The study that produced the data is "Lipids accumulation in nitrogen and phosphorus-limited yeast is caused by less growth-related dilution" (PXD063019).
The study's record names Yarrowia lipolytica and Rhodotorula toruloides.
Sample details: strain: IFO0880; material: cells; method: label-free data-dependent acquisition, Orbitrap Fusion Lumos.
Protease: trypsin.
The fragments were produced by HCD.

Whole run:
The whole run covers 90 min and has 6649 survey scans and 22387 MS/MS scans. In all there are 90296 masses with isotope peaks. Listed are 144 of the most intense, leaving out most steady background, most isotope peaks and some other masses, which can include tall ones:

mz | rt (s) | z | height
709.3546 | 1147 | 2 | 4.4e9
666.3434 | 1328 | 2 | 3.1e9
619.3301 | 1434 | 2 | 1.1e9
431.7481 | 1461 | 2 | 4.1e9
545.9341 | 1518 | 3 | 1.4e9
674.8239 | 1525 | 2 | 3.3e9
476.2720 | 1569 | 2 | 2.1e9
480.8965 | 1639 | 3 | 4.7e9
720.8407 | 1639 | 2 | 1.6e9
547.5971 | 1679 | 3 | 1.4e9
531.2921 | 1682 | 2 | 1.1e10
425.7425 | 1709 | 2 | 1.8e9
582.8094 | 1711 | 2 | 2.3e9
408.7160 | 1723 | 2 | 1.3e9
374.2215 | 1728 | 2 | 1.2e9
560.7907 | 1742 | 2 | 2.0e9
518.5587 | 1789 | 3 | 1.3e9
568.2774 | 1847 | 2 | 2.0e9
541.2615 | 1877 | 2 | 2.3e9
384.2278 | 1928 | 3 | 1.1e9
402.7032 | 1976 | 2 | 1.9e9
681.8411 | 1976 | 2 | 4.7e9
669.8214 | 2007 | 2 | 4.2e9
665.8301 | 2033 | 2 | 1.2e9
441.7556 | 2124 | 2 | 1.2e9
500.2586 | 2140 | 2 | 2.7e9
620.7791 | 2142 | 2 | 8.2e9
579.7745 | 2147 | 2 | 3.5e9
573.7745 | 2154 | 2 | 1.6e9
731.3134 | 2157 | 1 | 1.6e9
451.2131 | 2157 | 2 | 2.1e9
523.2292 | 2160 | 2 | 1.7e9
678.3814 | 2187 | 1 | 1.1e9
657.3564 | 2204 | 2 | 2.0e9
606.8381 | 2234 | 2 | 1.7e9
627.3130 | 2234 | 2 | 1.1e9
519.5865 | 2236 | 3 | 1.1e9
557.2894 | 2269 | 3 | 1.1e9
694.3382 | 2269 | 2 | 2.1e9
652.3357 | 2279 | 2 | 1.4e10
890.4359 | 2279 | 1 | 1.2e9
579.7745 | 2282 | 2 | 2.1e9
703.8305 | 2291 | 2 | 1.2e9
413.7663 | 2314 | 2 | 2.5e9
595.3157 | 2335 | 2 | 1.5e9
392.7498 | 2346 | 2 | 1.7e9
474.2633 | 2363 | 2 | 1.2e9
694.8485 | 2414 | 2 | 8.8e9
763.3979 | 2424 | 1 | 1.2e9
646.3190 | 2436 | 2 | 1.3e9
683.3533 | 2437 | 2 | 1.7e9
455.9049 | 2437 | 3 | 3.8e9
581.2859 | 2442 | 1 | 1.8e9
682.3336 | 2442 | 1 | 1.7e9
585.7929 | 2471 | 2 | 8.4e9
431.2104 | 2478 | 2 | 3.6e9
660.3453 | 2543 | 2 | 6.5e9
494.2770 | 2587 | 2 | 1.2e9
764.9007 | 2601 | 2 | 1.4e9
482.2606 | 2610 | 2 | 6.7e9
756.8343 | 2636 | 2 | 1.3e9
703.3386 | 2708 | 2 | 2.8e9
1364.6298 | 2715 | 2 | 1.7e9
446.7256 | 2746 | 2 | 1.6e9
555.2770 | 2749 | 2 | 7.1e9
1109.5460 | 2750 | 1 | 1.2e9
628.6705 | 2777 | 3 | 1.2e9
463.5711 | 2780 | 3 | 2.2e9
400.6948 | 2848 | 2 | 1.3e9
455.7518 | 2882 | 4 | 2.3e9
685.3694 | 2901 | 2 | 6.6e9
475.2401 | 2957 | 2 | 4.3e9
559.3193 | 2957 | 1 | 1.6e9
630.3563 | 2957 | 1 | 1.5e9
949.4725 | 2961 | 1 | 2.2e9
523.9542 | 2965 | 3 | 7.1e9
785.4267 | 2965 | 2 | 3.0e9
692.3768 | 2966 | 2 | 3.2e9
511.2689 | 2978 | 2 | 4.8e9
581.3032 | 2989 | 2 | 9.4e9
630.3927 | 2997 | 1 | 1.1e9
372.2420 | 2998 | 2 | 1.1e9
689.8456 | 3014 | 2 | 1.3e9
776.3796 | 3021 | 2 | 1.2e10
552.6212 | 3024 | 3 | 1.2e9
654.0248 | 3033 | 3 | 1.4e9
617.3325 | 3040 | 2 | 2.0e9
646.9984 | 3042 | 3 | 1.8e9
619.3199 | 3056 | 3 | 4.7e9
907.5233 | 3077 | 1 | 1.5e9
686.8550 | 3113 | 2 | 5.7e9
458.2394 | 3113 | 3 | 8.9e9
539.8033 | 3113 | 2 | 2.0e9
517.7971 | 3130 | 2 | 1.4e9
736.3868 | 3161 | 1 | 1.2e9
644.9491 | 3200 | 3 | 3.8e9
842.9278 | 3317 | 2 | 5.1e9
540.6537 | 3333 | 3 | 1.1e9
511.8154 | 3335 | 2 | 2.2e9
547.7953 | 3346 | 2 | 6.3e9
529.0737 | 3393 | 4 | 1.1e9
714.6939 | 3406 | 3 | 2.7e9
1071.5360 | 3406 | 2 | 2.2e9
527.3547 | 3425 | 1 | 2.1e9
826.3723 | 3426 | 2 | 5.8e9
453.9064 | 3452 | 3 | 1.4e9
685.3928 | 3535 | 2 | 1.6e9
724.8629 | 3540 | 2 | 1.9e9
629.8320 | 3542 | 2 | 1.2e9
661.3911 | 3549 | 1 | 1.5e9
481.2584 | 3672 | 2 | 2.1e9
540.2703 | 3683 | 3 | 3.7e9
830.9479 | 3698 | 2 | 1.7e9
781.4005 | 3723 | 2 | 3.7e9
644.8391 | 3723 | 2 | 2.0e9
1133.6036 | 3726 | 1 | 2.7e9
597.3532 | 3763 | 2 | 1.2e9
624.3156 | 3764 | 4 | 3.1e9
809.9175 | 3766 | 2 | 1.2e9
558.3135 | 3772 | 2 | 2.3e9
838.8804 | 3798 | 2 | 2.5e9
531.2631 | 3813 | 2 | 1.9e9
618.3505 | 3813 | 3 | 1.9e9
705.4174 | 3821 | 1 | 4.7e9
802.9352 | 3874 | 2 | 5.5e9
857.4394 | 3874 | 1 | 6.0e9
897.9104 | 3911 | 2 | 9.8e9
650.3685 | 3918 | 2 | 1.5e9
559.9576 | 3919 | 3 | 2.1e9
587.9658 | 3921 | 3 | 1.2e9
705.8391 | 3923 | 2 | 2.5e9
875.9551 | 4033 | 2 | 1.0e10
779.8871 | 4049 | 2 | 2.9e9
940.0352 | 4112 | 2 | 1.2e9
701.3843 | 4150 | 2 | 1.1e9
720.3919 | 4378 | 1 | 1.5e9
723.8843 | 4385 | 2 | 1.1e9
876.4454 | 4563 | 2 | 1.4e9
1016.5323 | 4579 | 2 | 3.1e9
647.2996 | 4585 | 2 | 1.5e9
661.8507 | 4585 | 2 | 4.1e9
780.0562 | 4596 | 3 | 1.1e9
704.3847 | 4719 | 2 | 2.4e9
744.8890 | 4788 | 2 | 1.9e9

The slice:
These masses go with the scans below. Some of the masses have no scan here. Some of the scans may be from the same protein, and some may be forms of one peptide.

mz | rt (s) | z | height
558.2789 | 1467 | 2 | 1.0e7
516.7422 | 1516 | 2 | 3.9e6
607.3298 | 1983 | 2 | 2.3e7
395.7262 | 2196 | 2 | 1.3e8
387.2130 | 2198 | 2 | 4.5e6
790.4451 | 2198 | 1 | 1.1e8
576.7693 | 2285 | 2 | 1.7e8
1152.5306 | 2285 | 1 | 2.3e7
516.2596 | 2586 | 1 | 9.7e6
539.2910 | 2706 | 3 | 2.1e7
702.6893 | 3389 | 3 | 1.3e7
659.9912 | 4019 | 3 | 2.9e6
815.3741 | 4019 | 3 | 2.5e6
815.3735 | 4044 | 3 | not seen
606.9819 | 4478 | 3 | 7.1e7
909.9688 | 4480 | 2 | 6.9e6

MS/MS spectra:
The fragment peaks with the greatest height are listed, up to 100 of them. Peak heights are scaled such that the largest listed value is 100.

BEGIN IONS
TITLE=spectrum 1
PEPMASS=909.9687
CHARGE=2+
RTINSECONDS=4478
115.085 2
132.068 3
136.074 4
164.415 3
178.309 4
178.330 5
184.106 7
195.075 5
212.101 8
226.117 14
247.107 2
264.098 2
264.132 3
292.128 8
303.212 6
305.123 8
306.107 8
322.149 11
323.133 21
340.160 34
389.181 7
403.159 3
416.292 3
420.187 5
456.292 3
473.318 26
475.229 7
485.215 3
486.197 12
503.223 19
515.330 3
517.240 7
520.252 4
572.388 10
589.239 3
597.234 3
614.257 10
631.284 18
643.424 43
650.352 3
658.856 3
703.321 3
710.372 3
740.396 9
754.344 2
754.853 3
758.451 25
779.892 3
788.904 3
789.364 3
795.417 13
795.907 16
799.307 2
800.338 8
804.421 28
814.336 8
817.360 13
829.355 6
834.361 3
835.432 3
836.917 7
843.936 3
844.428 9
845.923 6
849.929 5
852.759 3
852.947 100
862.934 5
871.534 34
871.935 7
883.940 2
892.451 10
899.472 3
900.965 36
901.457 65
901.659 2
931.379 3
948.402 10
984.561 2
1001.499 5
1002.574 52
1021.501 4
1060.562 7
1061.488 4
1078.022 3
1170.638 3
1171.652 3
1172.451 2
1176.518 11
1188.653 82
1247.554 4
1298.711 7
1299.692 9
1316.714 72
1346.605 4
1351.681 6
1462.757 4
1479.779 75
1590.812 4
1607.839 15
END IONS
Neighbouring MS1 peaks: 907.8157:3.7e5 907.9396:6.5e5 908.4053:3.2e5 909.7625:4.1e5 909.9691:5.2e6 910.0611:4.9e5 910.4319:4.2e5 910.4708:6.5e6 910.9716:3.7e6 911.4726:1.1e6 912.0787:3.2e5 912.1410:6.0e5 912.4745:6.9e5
Peak assignments: 852.947 y14^2, 1188.653 y10, 1479.779 y12, 1316.714 y11, 901.457 precursor-NH3^2, 1002.574 y9, 643.424 y6, 900.965 precursor-H2O^2, 340.160 b3, 871.534 y8, 804.421 y13^2, 473.318 y4, 758.451 y7, 323.133 b3-NH3, 503.223 b4, 631.284 b5, 795.907 y13-NH3^2, 1607.839 y13, 226.117 PQ internal, 817.360 b6, 795.417 y13-H2O^2, 486.197 b4-NH3, 1176.518 b9, 322.149 b3-H2O, 614.257 b5-NH3, 572.388 y5, 948.402 b7, 1299.692 y11-NH3, 844.428 y14-NH3^2, 740.396 y12^2, 292.128 QY internal, 800.338 b6-NH3, 212.101 b2, 517.240 PQYQ internal, 475.229 a4, 184.106 a2, 836.917 b14^2, 389.181 PQY internal, 1298.711 y11-H2O, 303.212 y2, 195.075 b2-NH3, 420.187 QYQ internal, 1061.488 b8, 1462.757 y12-NH3, 1590.812 y13-NH3, 1346.605 b11, 136.074 imm Y, 1247.554 b10, 789.364 a6, 264.132 QY-CO internal, 658.856 y11^2, 843.936 y14-H2O^2, 1170.638 y10-H2O, 650.352 y11-NH3^2, 485.215 b4-H2O, 931.379 b7-NH3, 703.321 PQYQW internal, 834.361 PQYQWM internal, 456.292 y4-NH3, 984.561 y9-H2O
Ranking:
1. NPQYQWMLDAVGLRK (near certain)
From: glutamate--tRNA ligase (FGENESH: predicted gene_13.274, A0A0K3CNL8)

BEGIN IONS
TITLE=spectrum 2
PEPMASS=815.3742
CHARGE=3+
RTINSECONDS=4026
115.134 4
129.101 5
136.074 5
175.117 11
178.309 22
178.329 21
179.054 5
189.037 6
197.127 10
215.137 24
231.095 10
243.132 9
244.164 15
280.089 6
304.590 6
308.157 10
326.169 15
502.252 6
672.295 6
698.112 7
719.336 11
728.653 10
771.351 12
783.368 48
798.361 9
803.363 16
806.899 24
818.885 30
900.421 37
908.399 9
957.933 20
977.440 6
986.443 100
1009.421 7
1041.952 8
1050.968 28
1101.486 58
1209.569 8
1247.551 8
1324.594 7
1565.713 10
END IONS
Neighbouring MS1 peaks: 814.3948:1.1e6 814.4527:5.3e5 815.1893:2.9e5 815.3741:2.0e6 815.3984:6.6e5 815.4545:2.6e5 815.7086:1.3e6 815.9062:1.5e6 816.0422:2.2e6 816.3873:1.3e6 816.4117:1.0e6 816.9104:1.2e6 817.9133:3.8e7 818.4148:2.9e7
Peak assignments: 986.443 y19^2, 1101.486 y21^2, 783.368 y15^2, 900.421 y17^2, 818.885 y16^2, 1050.968 y20^2, 215.137 a2, 957.933 y18^2, 326.169 b3-H2O, 244.164 y2, 771.351 y7, 719.336 y13^2, 231.095 TE internal, 1565.713 y15, 908.399 y8, 243.132 b2, 1209.569 y11, 1041.952 y20-H2O^2, 1324.594 y12, 977.440 y19-H2O^2, 502.252 y4, 136.074 imm Y, 129.101 y1-H2O
Ranking:
1. ELTEGDYAGALDSLTHGPDEEPK (near certain)
From: phosphatidylserine decarboxylase (FGENESH: predicted gene_13.57, A0A0K3CT30)

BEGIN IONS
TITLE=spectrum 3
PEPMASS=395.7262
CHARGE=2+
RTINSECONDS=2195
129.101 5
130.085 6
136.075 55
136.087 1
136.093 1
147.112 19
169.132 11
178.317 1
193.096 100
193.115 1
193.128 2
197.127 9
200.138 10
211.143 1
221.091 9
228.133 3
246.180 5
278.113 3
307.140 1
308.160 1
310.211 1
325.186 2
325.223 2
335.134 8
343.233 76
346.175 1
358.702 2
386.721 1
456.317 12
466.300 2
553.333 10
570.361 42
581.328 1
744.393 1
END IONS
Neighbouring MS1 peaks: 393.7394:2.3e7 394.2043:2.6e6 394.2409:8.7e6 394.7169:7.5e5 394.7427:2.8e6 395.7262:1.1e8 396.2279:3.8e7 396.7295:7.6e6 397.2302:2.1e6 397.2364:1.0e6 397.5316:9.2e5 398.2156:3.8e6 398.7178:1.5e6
Peak assignments: 193.096 a2, 343.233 y3, 136.075 imm Y, 570.361 y5, 147.112 y1, 456.317 y4, 169.132 PV-CO internal, 553.333 y5-NH3, 200.138 NI-CO internal, 221.091 b2, 197.127 PV internal, 335.134 b3, 130.085 y1-NH3, 246.180 y2, 129.101 y1-H2O, 228.133 NI internal, 278.113 YN internal, 325.223 y3-H2O, 325.186 NIP internal, 358.702 y6-NH3^2, 310.211 IPV internal, 386.721 precursor-H2O^2, 307.140 a3, 211.143 IP internal
Ranking:
1. GYNIPVK (near certain)
From: glutamate--tRNA ligase (FGENESH: predicted gene_13.274, A0A0K3CNL8)

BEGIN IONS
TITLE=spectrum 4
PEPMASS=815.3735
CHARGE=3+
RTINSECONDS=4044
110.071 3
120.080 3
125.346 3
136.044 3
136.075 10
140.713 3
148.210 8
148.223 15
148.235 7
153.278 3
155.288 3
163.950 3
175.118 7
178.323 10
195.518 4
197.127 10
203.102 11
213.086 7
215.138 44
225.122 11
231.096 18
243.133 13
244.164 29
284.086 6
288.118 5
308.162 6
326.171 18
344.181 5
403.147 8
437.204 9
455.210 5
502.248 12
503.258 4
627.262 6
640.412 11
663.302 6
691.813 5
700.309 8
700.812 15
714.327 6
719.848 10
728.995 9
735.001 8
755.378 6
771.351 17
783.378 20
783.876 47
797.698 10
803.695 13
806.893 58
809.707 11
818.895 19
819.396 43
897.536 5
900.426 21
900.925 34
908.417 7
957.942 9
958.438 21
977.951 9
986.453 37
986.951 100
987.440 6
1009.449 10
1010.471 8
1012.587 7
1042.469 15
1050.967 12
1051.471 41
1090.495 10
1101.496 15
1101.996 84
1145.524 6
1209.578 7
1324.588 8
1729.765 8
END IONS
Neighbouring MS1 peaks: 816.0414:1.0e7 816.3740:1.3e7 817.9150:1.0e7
Same precursor as scan 2 and at about the same time. The peaks in common include scan 2's y12, y15^2, y16^2, y17^2, y18^2, y19^2, y20^2 and y21^2.
Peak assignments: 215.138 a2, 986.453 y19^2, 900.925 y17^2 M+1, 244.164 y2, 900.426 y17^2, 783.378 y15^2, 818.895 y16^2, 326.171 b3-H2O, 771.351 y7, 1101.496 y21^2, 1042.469 y20-NH3^2, 243.133 b2, 1050.967 y20^2, 502.248 y4, 809.707 precursor-NH3^3, 225.122 b2-H2O, 1009.449 y9, 136.075 imm Y, 957.942 y18^2, 977.951 y19-NH3^2, 1324.588 y12, 403.147 TEGD internal, 1209.578 y11, 908.417 y8, 714.327 y6, 627.262 b6-H2O, 344.181 b3, 288.118 TEG internal, 455.210 b4-H2O, 110.071 imm H
Ranking:
1. ELTEGDYAGALDSLTHGPDEEPK (near certain)
From: phosphatidylserine decarboxylase (FGENESH: predicted gene_13.57, A0A0K3CT30)

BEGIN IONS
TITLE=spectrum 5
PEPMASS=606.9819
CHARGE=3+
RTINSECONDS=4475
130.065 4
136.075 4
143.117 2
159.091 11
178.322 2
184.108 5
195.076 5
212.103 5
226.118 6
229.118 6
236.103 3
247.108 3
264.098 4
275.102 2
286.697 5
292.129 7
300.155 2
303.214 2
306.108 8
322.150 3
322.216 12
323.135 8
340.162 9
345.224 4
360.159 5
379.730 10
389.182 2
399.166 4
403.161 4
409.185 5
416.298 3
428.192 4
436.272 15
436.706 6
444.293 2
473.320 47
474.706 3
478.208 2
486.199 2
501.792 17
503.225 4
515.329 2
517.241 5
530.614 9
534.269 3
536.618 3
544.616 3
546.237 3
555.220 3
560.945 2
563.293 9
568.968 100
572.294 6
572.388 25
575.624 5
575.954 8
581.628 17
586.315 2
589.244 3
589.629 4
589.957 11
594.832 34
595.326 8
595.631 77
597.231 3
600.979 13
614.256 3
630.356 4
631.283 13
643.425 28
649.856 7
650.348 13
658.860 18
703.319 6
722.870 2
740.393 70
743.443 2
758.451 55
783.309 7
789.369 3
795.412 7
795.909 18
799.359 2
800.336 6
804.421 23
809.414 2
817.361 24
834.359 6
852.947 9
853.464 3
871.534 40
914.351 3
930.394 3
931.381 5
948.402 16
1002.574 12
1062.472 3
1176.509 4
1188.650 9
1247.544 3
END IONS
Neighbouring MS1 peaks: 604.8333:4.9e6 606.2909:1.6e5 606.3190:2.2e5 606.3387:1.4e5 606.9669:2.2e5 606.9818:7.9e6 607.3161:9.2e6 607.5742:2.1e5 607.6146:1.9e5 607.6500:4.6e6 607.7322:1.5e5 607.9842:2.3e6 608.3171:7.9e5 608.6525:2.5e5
The same neutral mass as scan 1, in a different charge state and at about the same time. The peaks in common include that scan's y7, y8, y9, y10, y11^2, y12^2, y13^2 and y14^2.
Peak assignments: 568.968 y14^3, 740.393 y12^2, 758.451 y7, 473.320 y4, 871.534 y8, 594.832 y10^2, 643.425 y6, 572.388 y5, 817.361 b6, 804.421 y13^2, 795.909 y13-NH3^2, 658.860 y11^2, 501.792 y9^2, 948.402 b7, 436.272 y8^2, 650.348 y11-NH3^2, 600.979 precursor-H2O^3, 631.283 b5, 1002.574 y9, 322.216 y6^2, 159.091 imm W, 379.730 y7^2, 852.947 y14^2, 340.162 b3, 1188.650 y10, 323.135 b3-NH3, 649.856 y11-H2O^2, 795.412 y13-H2O^2, 292.129 QY internal, 229.118 LD internal, 226.118 PQ internal, 703.319 PQYQW internal, 800.336 b6-NH3, 834.359 PQYQWM internal, 286.697 y5^2, 195.076 b2-NH3, 212.103 b2, 517.241 PQYQ internal, 184.108 a2, 931.381 b7-NH3, 360.159 MLD internal, 136.075 imm Y, 1176.509 b9, 503.225 b4, 416.298 y3, 614.256 b5-NH3, 546.237 WMLD internal, 1247.544 b10, 536.618 y13^3, 930.394 b7-H2O, 322.150 b3-H2O, 789.369 a6, 486.199 b4-NH3, 799.359 b6-H2O, 303.214 y2, 300.155 LDA internal, 389.182 PQY internal, 478.208 YQW internal, 586.315 y10-NH3^2
Ranking:
1. NPQYQWMLDAVGLRK (near certain)
From: glutamate--tRNA ligase (FGENESH: predicted gene_13.274, A0A0K3CNL8)

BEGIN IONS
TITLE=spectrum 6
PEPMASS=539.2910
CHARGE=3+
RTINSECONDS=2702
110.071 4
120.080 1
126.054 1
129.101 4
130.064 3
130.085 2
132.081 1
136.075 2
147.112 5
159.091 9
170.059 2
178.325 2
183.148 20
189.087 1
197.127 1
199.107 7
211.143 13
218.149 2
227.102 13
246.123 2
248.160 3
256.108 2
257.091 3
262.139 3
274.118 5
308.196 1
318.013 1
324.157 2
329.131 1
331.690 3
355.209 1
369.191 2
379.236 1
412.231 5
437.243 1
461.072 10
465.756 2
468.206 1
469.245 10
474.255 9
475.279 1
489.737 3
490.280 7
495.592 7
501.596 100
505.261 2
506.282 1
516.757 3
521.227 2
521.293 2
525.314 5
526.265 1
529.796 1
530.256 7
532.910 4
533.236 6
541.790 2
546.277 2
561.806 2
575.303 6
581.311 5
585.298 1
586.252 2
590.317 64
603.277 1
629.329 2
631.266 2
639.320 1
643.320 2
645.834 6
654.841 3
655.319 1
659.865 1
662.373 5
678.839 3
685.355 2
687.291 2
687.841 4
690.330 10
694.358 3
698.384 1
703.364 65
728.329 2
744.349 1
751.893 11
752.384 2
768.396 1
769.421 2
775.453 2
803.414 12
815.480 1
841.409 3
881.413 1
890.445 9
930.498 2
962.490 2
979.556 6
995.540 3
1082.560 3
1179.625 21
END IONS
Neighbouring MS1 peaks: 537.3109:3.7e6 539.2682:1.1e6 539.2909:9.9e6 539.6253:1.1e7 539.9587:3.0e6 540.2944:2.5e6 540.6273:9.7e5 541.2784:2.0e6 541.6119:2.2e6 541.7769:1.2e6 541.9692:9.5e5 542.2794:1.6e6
Peak assignments: 501.596 y14^3, 703.364 y13^2, 590.317 y11^2, 1179.625 y11, 183.148 a2, 211.143 b2, 227.102 PE internal, 751.893 y14^2, 469.245 y13^3, 199.107 PE-CO internal, 645.834 y12-H2O^2, 662.373 y6, 525.314 y5, 412.231 y4, 147.112 y1, 581.311 y11-H2O^2, 129.101 y1-H2O, 110.071 imm H, 841.409 b8, 995.540 y9, 654.841 y12^2, 331.690 y6^2, 694.358 y13-H2O^2, 1082.560 y10, 130.085 y1-NH3, 218.149 y2, 775.453 y7, 541.790 y10^2, 546.277 b10^2, 136.075 imm Y, 324.157 PPE internal, 308.196 b3, 437.243 b4, 655.319 PSGYLH internal, 355.209 y3, 468.206 PEPSG internal
Ranking:
1. LPPEPSGYLHIGHAK (near certain)
From: glutamate--tRNA ligase (FGENESH: predicted gene_13.274, A0A0K3CNL8)

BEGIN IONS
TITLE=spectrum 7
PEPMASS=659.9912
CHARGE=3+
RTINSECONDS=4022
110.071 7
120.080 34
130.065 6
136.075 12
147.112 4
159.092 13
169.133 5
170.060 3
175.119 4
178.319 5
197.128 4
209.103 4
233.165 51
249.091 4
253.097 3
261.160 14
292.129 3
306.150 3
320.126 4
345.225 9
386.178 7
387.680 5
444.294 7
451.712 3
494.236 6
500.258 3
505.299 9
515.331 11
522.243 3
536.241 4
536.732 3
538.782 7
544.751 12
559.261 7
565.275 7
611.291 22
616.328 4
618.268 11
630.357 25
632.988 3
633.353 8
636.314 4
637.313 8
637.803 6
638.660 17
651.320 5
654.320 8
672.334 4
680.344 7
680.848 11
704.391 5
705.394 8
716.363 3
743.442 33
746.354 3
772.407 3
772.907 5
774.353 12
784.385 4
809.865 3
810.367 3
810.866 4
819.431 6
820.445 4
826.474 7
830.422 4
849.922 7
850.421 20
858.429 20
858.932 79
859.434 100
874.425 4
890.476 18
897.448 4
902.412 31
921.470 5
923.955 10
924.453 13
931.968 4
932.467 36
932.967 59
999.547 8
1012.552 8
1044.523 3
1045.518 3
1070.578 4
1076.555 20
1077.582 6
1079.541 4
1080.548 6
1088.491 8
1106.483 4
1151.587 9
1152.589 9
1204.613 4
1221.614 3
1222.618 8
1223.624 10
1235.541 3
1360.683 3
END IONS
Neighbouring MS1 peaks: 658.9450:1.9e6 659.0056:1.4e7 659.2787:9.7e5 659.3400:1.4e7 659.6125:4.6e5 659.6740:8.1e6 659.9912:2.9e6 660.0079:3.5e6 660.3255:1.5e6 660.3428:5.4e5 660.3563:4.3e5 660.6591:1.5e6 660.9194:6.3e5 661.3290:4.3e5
Peak assignments: 743.442 y7, 902.412 b7, 630.357 y6, 611.291 b5, 1076.555 y9, 890.476 y8, 638.660 precursor-CH4SO^3, 159.092 imm W, 774.353 b6, 136.075 imm Y, 544.751 b8^2, 515.331 y5, 618.268 b9^2, 345.225 y3, 1012.552 y9-CH4SO, 654.320 precursor-NH3^3, 1088.491 b8, 826.474 y8-CH4SO, 444.294 y4, 386.178 b3, 538.782 y9^2, 387.680 b6^2, 931.968 y15^2, 175.119 y1, 536.241 b8-NH3^2, 1204.613 y10, 451.712 b7^2, 306.150 b5^2, 746.354 a6
Ranking:
1. DRNPQYQWM[+15.9949]LDAVGLR (near certain)
From: glutamate--tRNA ligase (FGENESH: predicted gene_13.274, A0A0K3CNL8)

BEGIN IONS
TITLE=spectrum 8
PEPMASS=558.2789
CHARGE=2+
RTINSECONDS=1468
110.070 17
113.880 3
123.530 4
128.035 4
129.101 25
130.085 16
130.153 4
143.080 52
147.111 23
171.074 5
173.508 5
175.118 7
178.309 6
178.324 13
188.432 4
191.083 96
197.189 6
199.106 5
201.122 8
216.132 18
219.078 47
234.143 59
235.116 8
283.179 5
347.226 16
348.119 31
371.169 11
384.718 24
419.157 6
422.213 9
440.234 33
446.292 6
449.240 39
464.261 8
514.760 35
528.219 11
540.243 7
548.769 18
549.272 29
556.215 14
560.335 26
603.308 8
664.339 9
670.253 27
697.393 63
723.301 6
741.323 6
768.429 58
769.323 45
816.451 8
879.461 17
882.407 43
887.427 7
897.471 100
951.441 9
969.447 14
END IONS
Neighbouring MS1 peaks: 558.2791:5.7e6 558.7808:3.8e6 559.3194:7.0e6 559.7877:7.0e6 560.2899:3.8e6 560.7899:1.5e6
Peak assignments: 897.471 y8, 191.083 a2, 697.393 y6, 234.143 y2, 768.429 y7, 219.078 b2, 769.323 b7, 882.407 b8, 449.240 y8^2, 514.760 y9^2, 440.234 y8-H2O^2, 348.119 b3, 549.272 precursor-H2O^2, 670.253 b6, 560.335 y5, 129.101 y1-H2O, 384.718 y7^2, 147.111 y1, 216.132 y2-H2O, 110.070 imm H, 879.461 y8-H2O, 130.085 y1-NH3, 347.226 y3, 556.215 b5, 528.219 a5, 422.213 AHNV internal, 464.261 HNVL internal, 201.122 LS internal, 446.292 y4, 419.157 b4
Ranking:
1. SMEAHNVLSK (near certain)
From: protein-serine/threonine phosphatase (FGENESH: predicted gene_6.441, A0A0K3CFC5)

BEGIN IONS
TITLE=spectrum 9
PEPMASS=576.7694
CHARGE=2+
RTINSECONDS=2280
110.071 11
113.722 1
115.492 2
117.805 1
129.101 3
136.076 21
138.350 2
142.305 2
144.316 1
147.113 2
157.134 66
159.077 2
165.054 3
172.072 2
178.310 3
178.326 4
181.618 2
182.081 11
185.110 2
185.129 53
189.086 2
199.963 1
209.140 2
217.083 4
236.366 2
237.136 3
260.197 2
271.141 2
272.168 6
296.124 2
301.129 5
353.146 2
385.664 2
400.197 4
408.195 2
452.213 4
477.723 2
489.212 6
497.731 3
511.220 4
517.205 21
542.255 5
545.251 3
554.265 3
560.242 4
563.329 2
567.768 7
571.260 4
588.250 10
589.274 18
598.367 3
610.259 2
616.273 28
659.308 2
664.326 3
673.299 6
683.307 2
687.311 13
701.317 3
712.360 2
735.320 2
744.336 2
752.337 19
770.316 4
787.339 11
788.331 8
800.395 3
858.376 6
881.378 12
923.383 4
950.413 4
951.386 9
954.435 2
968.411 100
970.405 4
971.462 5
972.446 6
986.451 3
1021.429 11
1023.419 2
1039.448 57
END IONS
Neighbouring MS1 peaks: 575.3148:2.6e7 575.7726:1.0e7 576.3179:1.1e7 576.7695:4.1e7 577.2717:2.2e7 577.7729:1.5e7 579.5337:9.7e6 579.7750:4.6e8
Peak assignments: 968.411 y8, 157.134 a2, 1039.448 y9, 185.129 b2, 136.076 imm Y, 517.205 SEYH internal, 752.337 y6, 589.274 y5, 881.378 y7, 110.071 imm H, 1021.429 y9-H2O, 182.081 y1, 951.386 y8-NH3, 567.768 precursor-H2O^2, 301.129 YH internal, 971.462 b9, 452.213 y4, 217.083 SE internal, 511.220 y9-H2O^2, 400.197 YHV internal, 800.395 b7, 237.136 HV internal, 477.723 b9-NH3^2, 954.435 b9-NH3, 353.146 y3, 296.124 y2, 209.140 HV-CO internal, 189.086 SE-CO internal, 271.141 VGN internal, 172.072 GN internal, 159.077 AS internal
Ranking:
1. IASEYHVGNY (near certain)
From: phosphatidylserine decarboxylase (FGENESH: predicted gene_13.57, A0A0K3CT30)

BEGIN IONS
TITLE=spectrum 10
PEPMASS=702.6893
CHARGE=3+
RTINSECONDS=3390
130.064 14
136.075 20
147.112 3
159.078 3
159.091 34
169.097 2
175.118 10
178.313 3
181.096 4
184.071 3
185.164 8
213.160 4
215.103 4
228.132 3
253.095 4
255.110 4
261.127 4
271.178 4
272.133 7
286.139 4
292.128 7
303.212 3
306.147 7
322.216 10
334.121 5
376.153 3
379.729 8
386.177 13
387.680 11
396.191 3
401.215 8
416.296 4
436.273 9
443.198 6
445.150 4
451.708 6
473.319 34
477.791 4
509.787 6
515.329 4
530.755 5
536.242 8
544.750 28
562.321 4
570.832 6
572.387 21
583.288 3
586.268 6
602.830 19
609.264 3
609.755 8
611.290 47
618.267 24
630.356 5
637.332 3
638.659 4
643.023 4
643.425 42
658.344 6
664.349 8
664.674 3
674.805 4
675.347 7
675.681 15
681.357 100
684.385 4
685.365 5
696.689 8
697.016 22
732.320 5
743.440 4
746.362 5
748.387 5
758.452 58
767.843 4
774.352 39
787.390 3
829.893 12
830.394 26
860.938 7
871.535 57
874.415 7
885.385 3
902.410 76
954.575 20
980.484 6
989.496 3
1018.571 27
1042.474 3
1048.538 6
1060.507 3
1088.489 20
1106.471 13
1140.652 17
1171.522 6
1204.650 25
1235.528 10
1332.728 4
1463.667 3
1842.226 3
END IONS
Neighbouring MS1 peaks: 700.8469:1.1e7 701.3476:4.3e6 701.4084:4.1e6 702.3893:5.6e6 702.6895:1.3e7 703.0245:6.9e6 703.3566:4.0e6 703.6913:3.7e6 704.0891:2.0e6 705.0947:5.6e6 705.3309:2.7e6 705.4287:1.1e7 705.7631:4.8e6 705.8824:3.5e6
Compared with scan 7, this peptide measures about 128.09 Da heavier. Recurring here: scan 7's b5^2, b6, b6^2, b7, b7^2, b8, b8^2 and b9^2. Shifted by that mass: that scan's y1 to 303.212 (y2 here), y3 to 473.319 (y4 here), y4 to 572.387 (y5 here), y5 to 643.425 (y6 here), y6 to 758.452 (y7 here).
Peak assignments: 681.357 precursor-CH4SO^3, 902.410 b7, 758.452 y7, 871.535 y8, 611.290 b5, 643.425 y6, 774.352 b6, 473.319 y4, 159.091 imm W, 544.750 b8^2, 1018.571 y9, 1204.650 y10, 618.267 b9^2, 697.016 precursor-NH3^3, 572.387 y5, 954.575 y9-CH4SO, 1088.489 b8, 136.075 imm Y, 602.830 y10^2, 1140.652 y10-CH4SO, 386.177 b3, 387.680 b6^2, 322.216 y6^2, 1235.528 b9, 436.273 y8^2, 696.689 precursor-H2O^3, 664.349 y16^3, 609.755 b9-NH3^2, 379.729 y7^2, 536.242 b8-NH3^2, 874.415 a7, 292.128 QY internal, 306.147 b5^2, 860.938 y14^2, 272.133 b2, 509.787 y9^2, 451.708 b7^2, 1171.522 b9-CH4SO, 570.832 y10-CH4SO^2, 980.484 b16^2, 443.198 b7-NH3^2, 658.344 y11-NH3^2, 746.362 a6, 748.387 y12^2, 334.121 WM[+15.9949] internal, 732.320 b11^2, 674.805 b10^2, 286.139 DAV internal, 477.791 y9-CH4SO^2, 1332.728 y11, 255.110 b2-NH3, 261.127 M[+15.9949]L internal, 416.296 y3, 767.843 b12^2, 885.385 b7-NH3, 609.264 b9-H2O^2, 303.212 y2, 376.153 M[+15.9949]LD internal, 228.132 AVG internal, 147.112 y1
Ranking:
1. DRNPQYQWM[+15.9949]LDAVGLRK (near certain)
From: glutamate--tRNA ligase (FGENESH: predicted gene_13.274, A0A0K3CNL8)

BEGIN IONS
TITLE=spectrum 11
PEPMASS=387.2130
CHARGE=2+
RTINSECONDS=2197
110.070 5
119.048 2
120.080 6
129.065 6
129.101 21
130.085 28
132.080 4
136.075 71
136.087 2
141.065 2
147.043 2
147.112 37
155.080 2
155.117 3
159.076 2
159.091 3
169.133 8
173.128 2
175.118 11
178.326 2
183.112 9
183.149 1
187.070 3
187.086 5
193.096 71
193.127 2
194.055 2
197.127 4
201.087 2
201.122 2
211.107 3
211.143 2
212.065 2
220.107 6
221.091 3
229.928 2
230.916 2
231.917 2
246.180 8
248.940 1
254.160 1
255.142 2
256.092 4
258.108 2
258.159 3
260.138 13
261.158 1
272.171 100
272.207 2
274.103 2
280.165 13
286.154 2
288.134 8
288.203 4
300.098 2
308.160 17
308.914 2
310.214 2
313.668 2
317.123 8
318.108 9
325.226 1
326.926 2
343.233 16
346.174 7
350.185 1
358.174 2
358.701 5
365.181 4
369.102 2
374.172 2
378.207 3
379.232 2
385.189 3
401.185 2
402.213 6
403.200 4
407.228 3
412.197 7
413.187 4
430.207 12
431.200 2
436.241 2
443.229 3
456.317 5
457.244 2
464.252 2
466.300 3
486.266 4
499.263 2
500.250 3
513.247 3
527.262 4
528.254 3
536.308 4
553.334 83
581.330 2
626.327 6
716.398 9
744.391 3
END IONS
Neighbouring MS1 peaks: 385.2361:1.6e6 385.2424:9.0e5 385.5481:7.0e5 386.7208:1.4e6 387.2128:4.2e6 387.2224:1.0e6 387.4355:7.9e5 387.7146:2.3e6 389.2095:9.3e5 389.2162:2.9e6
Compared with scan 3, this peptide measures about 17.03 Da lighter. Recurring here: scan 3's b2, y1, y2, y3 and y4. Shifted by that mass: that scan's b3 to 318.108, y5 to 553.334.
Peak assignments: 553.334 y5, 136.075 imm Y, 193.096 a2, 147.112 y1, 130.085 y1-NH3, 129.101 y1-H2O, 308.160 N[-17.0265]IP internal, 343.233 y3, 716.398 y6, 318.108 b3, 183.112 N[-17.0265]I-CO internal, 246.180 y2, 169.133 PV-CO internal, 358.701 y6^2, 456.317 y4, 197.127 PV internal, 413.187 b4-H2O, 536.308 y5-NH3, 407.228 N[-17.0265]IPV internal, 211.107 N[-17.0265]I internal, 221.091 b2, 378.207 precursor-H2O^2, 211.143 IP internal, 300.098 b3-H2O, 374.172 YN[-17.0265]I internal, 310.214 IPV internal, 350.185 y6-NH3^2, 325.226 y3-H2O, 183.149 IP-CO internal
Ranking:
1. GYN[-17.0265]IPVK (very likely)
From: glutamate--tRNA ligase (FGENESH: predicted gene_13.274, A0A0K3CNL8)

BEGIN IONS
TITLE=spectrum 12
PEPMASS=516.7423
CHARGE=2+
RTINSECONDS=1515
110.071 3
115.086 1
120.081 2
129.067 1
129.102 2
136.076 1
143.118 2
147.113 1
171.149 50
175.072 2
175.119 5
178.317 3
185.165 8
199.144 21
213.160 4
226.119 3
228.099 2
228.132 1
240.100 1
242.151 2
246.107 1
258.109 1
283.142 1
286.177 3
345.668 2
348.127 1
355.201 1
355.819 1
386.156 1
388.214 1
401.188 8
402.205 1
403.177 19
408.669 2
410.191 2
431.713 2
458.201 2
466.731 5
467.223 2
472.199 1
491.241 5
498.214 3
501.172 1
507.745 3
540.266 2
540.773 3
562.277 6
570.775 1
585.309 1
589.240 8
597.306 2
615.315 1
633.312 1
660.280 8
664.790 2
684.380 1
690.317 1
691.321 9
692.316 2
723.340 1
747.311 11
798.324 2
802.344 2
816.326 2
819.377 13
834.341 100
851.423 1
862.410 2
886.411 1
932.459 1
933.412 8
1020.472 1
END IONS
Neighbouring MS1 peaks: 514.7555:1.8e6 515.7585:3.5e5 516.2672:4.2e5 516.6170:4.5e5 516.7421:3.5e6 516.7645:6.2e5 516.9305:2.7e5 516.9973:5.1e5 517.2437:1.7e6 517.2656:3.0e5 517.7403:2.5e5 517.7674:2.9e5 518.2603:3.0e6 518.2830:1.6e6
Peak assignments: 834.341 y7, 171.149 a2, 199.144 b2, 403.177 y2, 747.311 y6, 660.280 y5, 933.412 y8, 589.240 y4, 175.119 y1, 286.177 b3, 816.326 y7-H2O, 228.099 SSA-H2O internal, 408.669 y7-H2O^2, 458.201 y8-H2O^2, 175.072 SS internal, 355.201 b4-H2O, 246.107 SSA internal, 501.172 y3-NH3, 258.109 AAD internal
Ranking:
1. VVSSAADC[+125.0477]R (near certain)
From: phosphatidylserine decarboxylase (FGENESH: predicted gene_13.57, A0A0K3CT30)

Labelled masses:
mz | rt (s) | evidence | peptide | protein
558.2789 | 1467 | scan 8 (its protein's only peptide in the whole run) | SMEAHNVLSK | protein-serine/threonine phosphatase (A0A0K3CFC5) (rests on one peptide)
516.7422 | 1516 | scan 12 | VVSSAADC[+125.0477]R | phosphatidylserine decarboxylase (A0A0K3CT30)
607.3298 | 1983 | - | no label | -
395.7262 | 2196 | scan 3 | GYNIPVK | glutamate--tRNA ligase (A0A0K3CNL8)
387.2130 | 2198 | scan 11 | GYN[-17.0265]IPVK | glutamate--tRNA ligase (A0A0K3CNL8)
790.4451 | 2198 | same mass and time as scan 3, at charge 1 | GYNIPVK | glutamate--tRNA ligase (A0A0K3CNL8)
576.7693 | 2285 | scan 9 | IASEYHVGNY | phosphatidylserine decarboxylase (A0A0K3CT30)
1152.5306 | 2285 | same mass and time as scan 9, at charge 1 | IASEYHVGNY | phosphatidylserine decarboxylase (A0A0K3CT30)
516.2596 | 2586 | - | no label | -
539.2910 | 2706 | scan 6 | LPPEPSGYLHIGHAK | glutamate--tRNA ligase (A0A0K3CNL8)
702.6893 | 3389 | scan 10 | DRNPQYQWM[+15.9949]LDAVGLRK | glutamate--tRNA ligase (A0A0K3CNL8)
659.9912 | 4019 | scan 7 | DRNPQYQWM[+15.9949]LDAVGLR | glutamate--tRNA ligase (A0A0K3CNL8)
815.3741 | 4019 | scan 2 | ELTEGDYAGALDSLTHGPDEEPK | phosphatidylserine decarboxylase (A0A0K3CT30)
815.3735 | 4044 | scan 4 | ELTEGDYAGALDSLTHGPDEEPK | phosphatidylserine decarboxylase (A0A0K3CT30)
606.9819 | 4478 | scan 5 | NPQYQWMLDAVGLRK | glutamate--tRNA ligase (A0A0K3CNL8)
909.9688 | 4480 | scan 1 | NPQYQWMLDAVGLRK | glutamate--tRNA ligase (A0A0K3CNL8)

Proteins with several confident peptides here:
- Scans 1, 3, 5, 6, 7, 10 and 11: 5 peptides of glutamate--tRNA ligase (FGENESH: predicted gene_13.274, A0A0K3CNL8). These scans cover residues 221-235, 420-436 and 798-804 of its 835 residues.
- Scans 2, 4, 9 and 12: 3 peptides of phosphatidylserine decarboxylase (FGENESH: predicted gene_13.57, A0A0K3CT30). These scans cover residues 8-30, 57-66 and 180-188 of its 371 residues.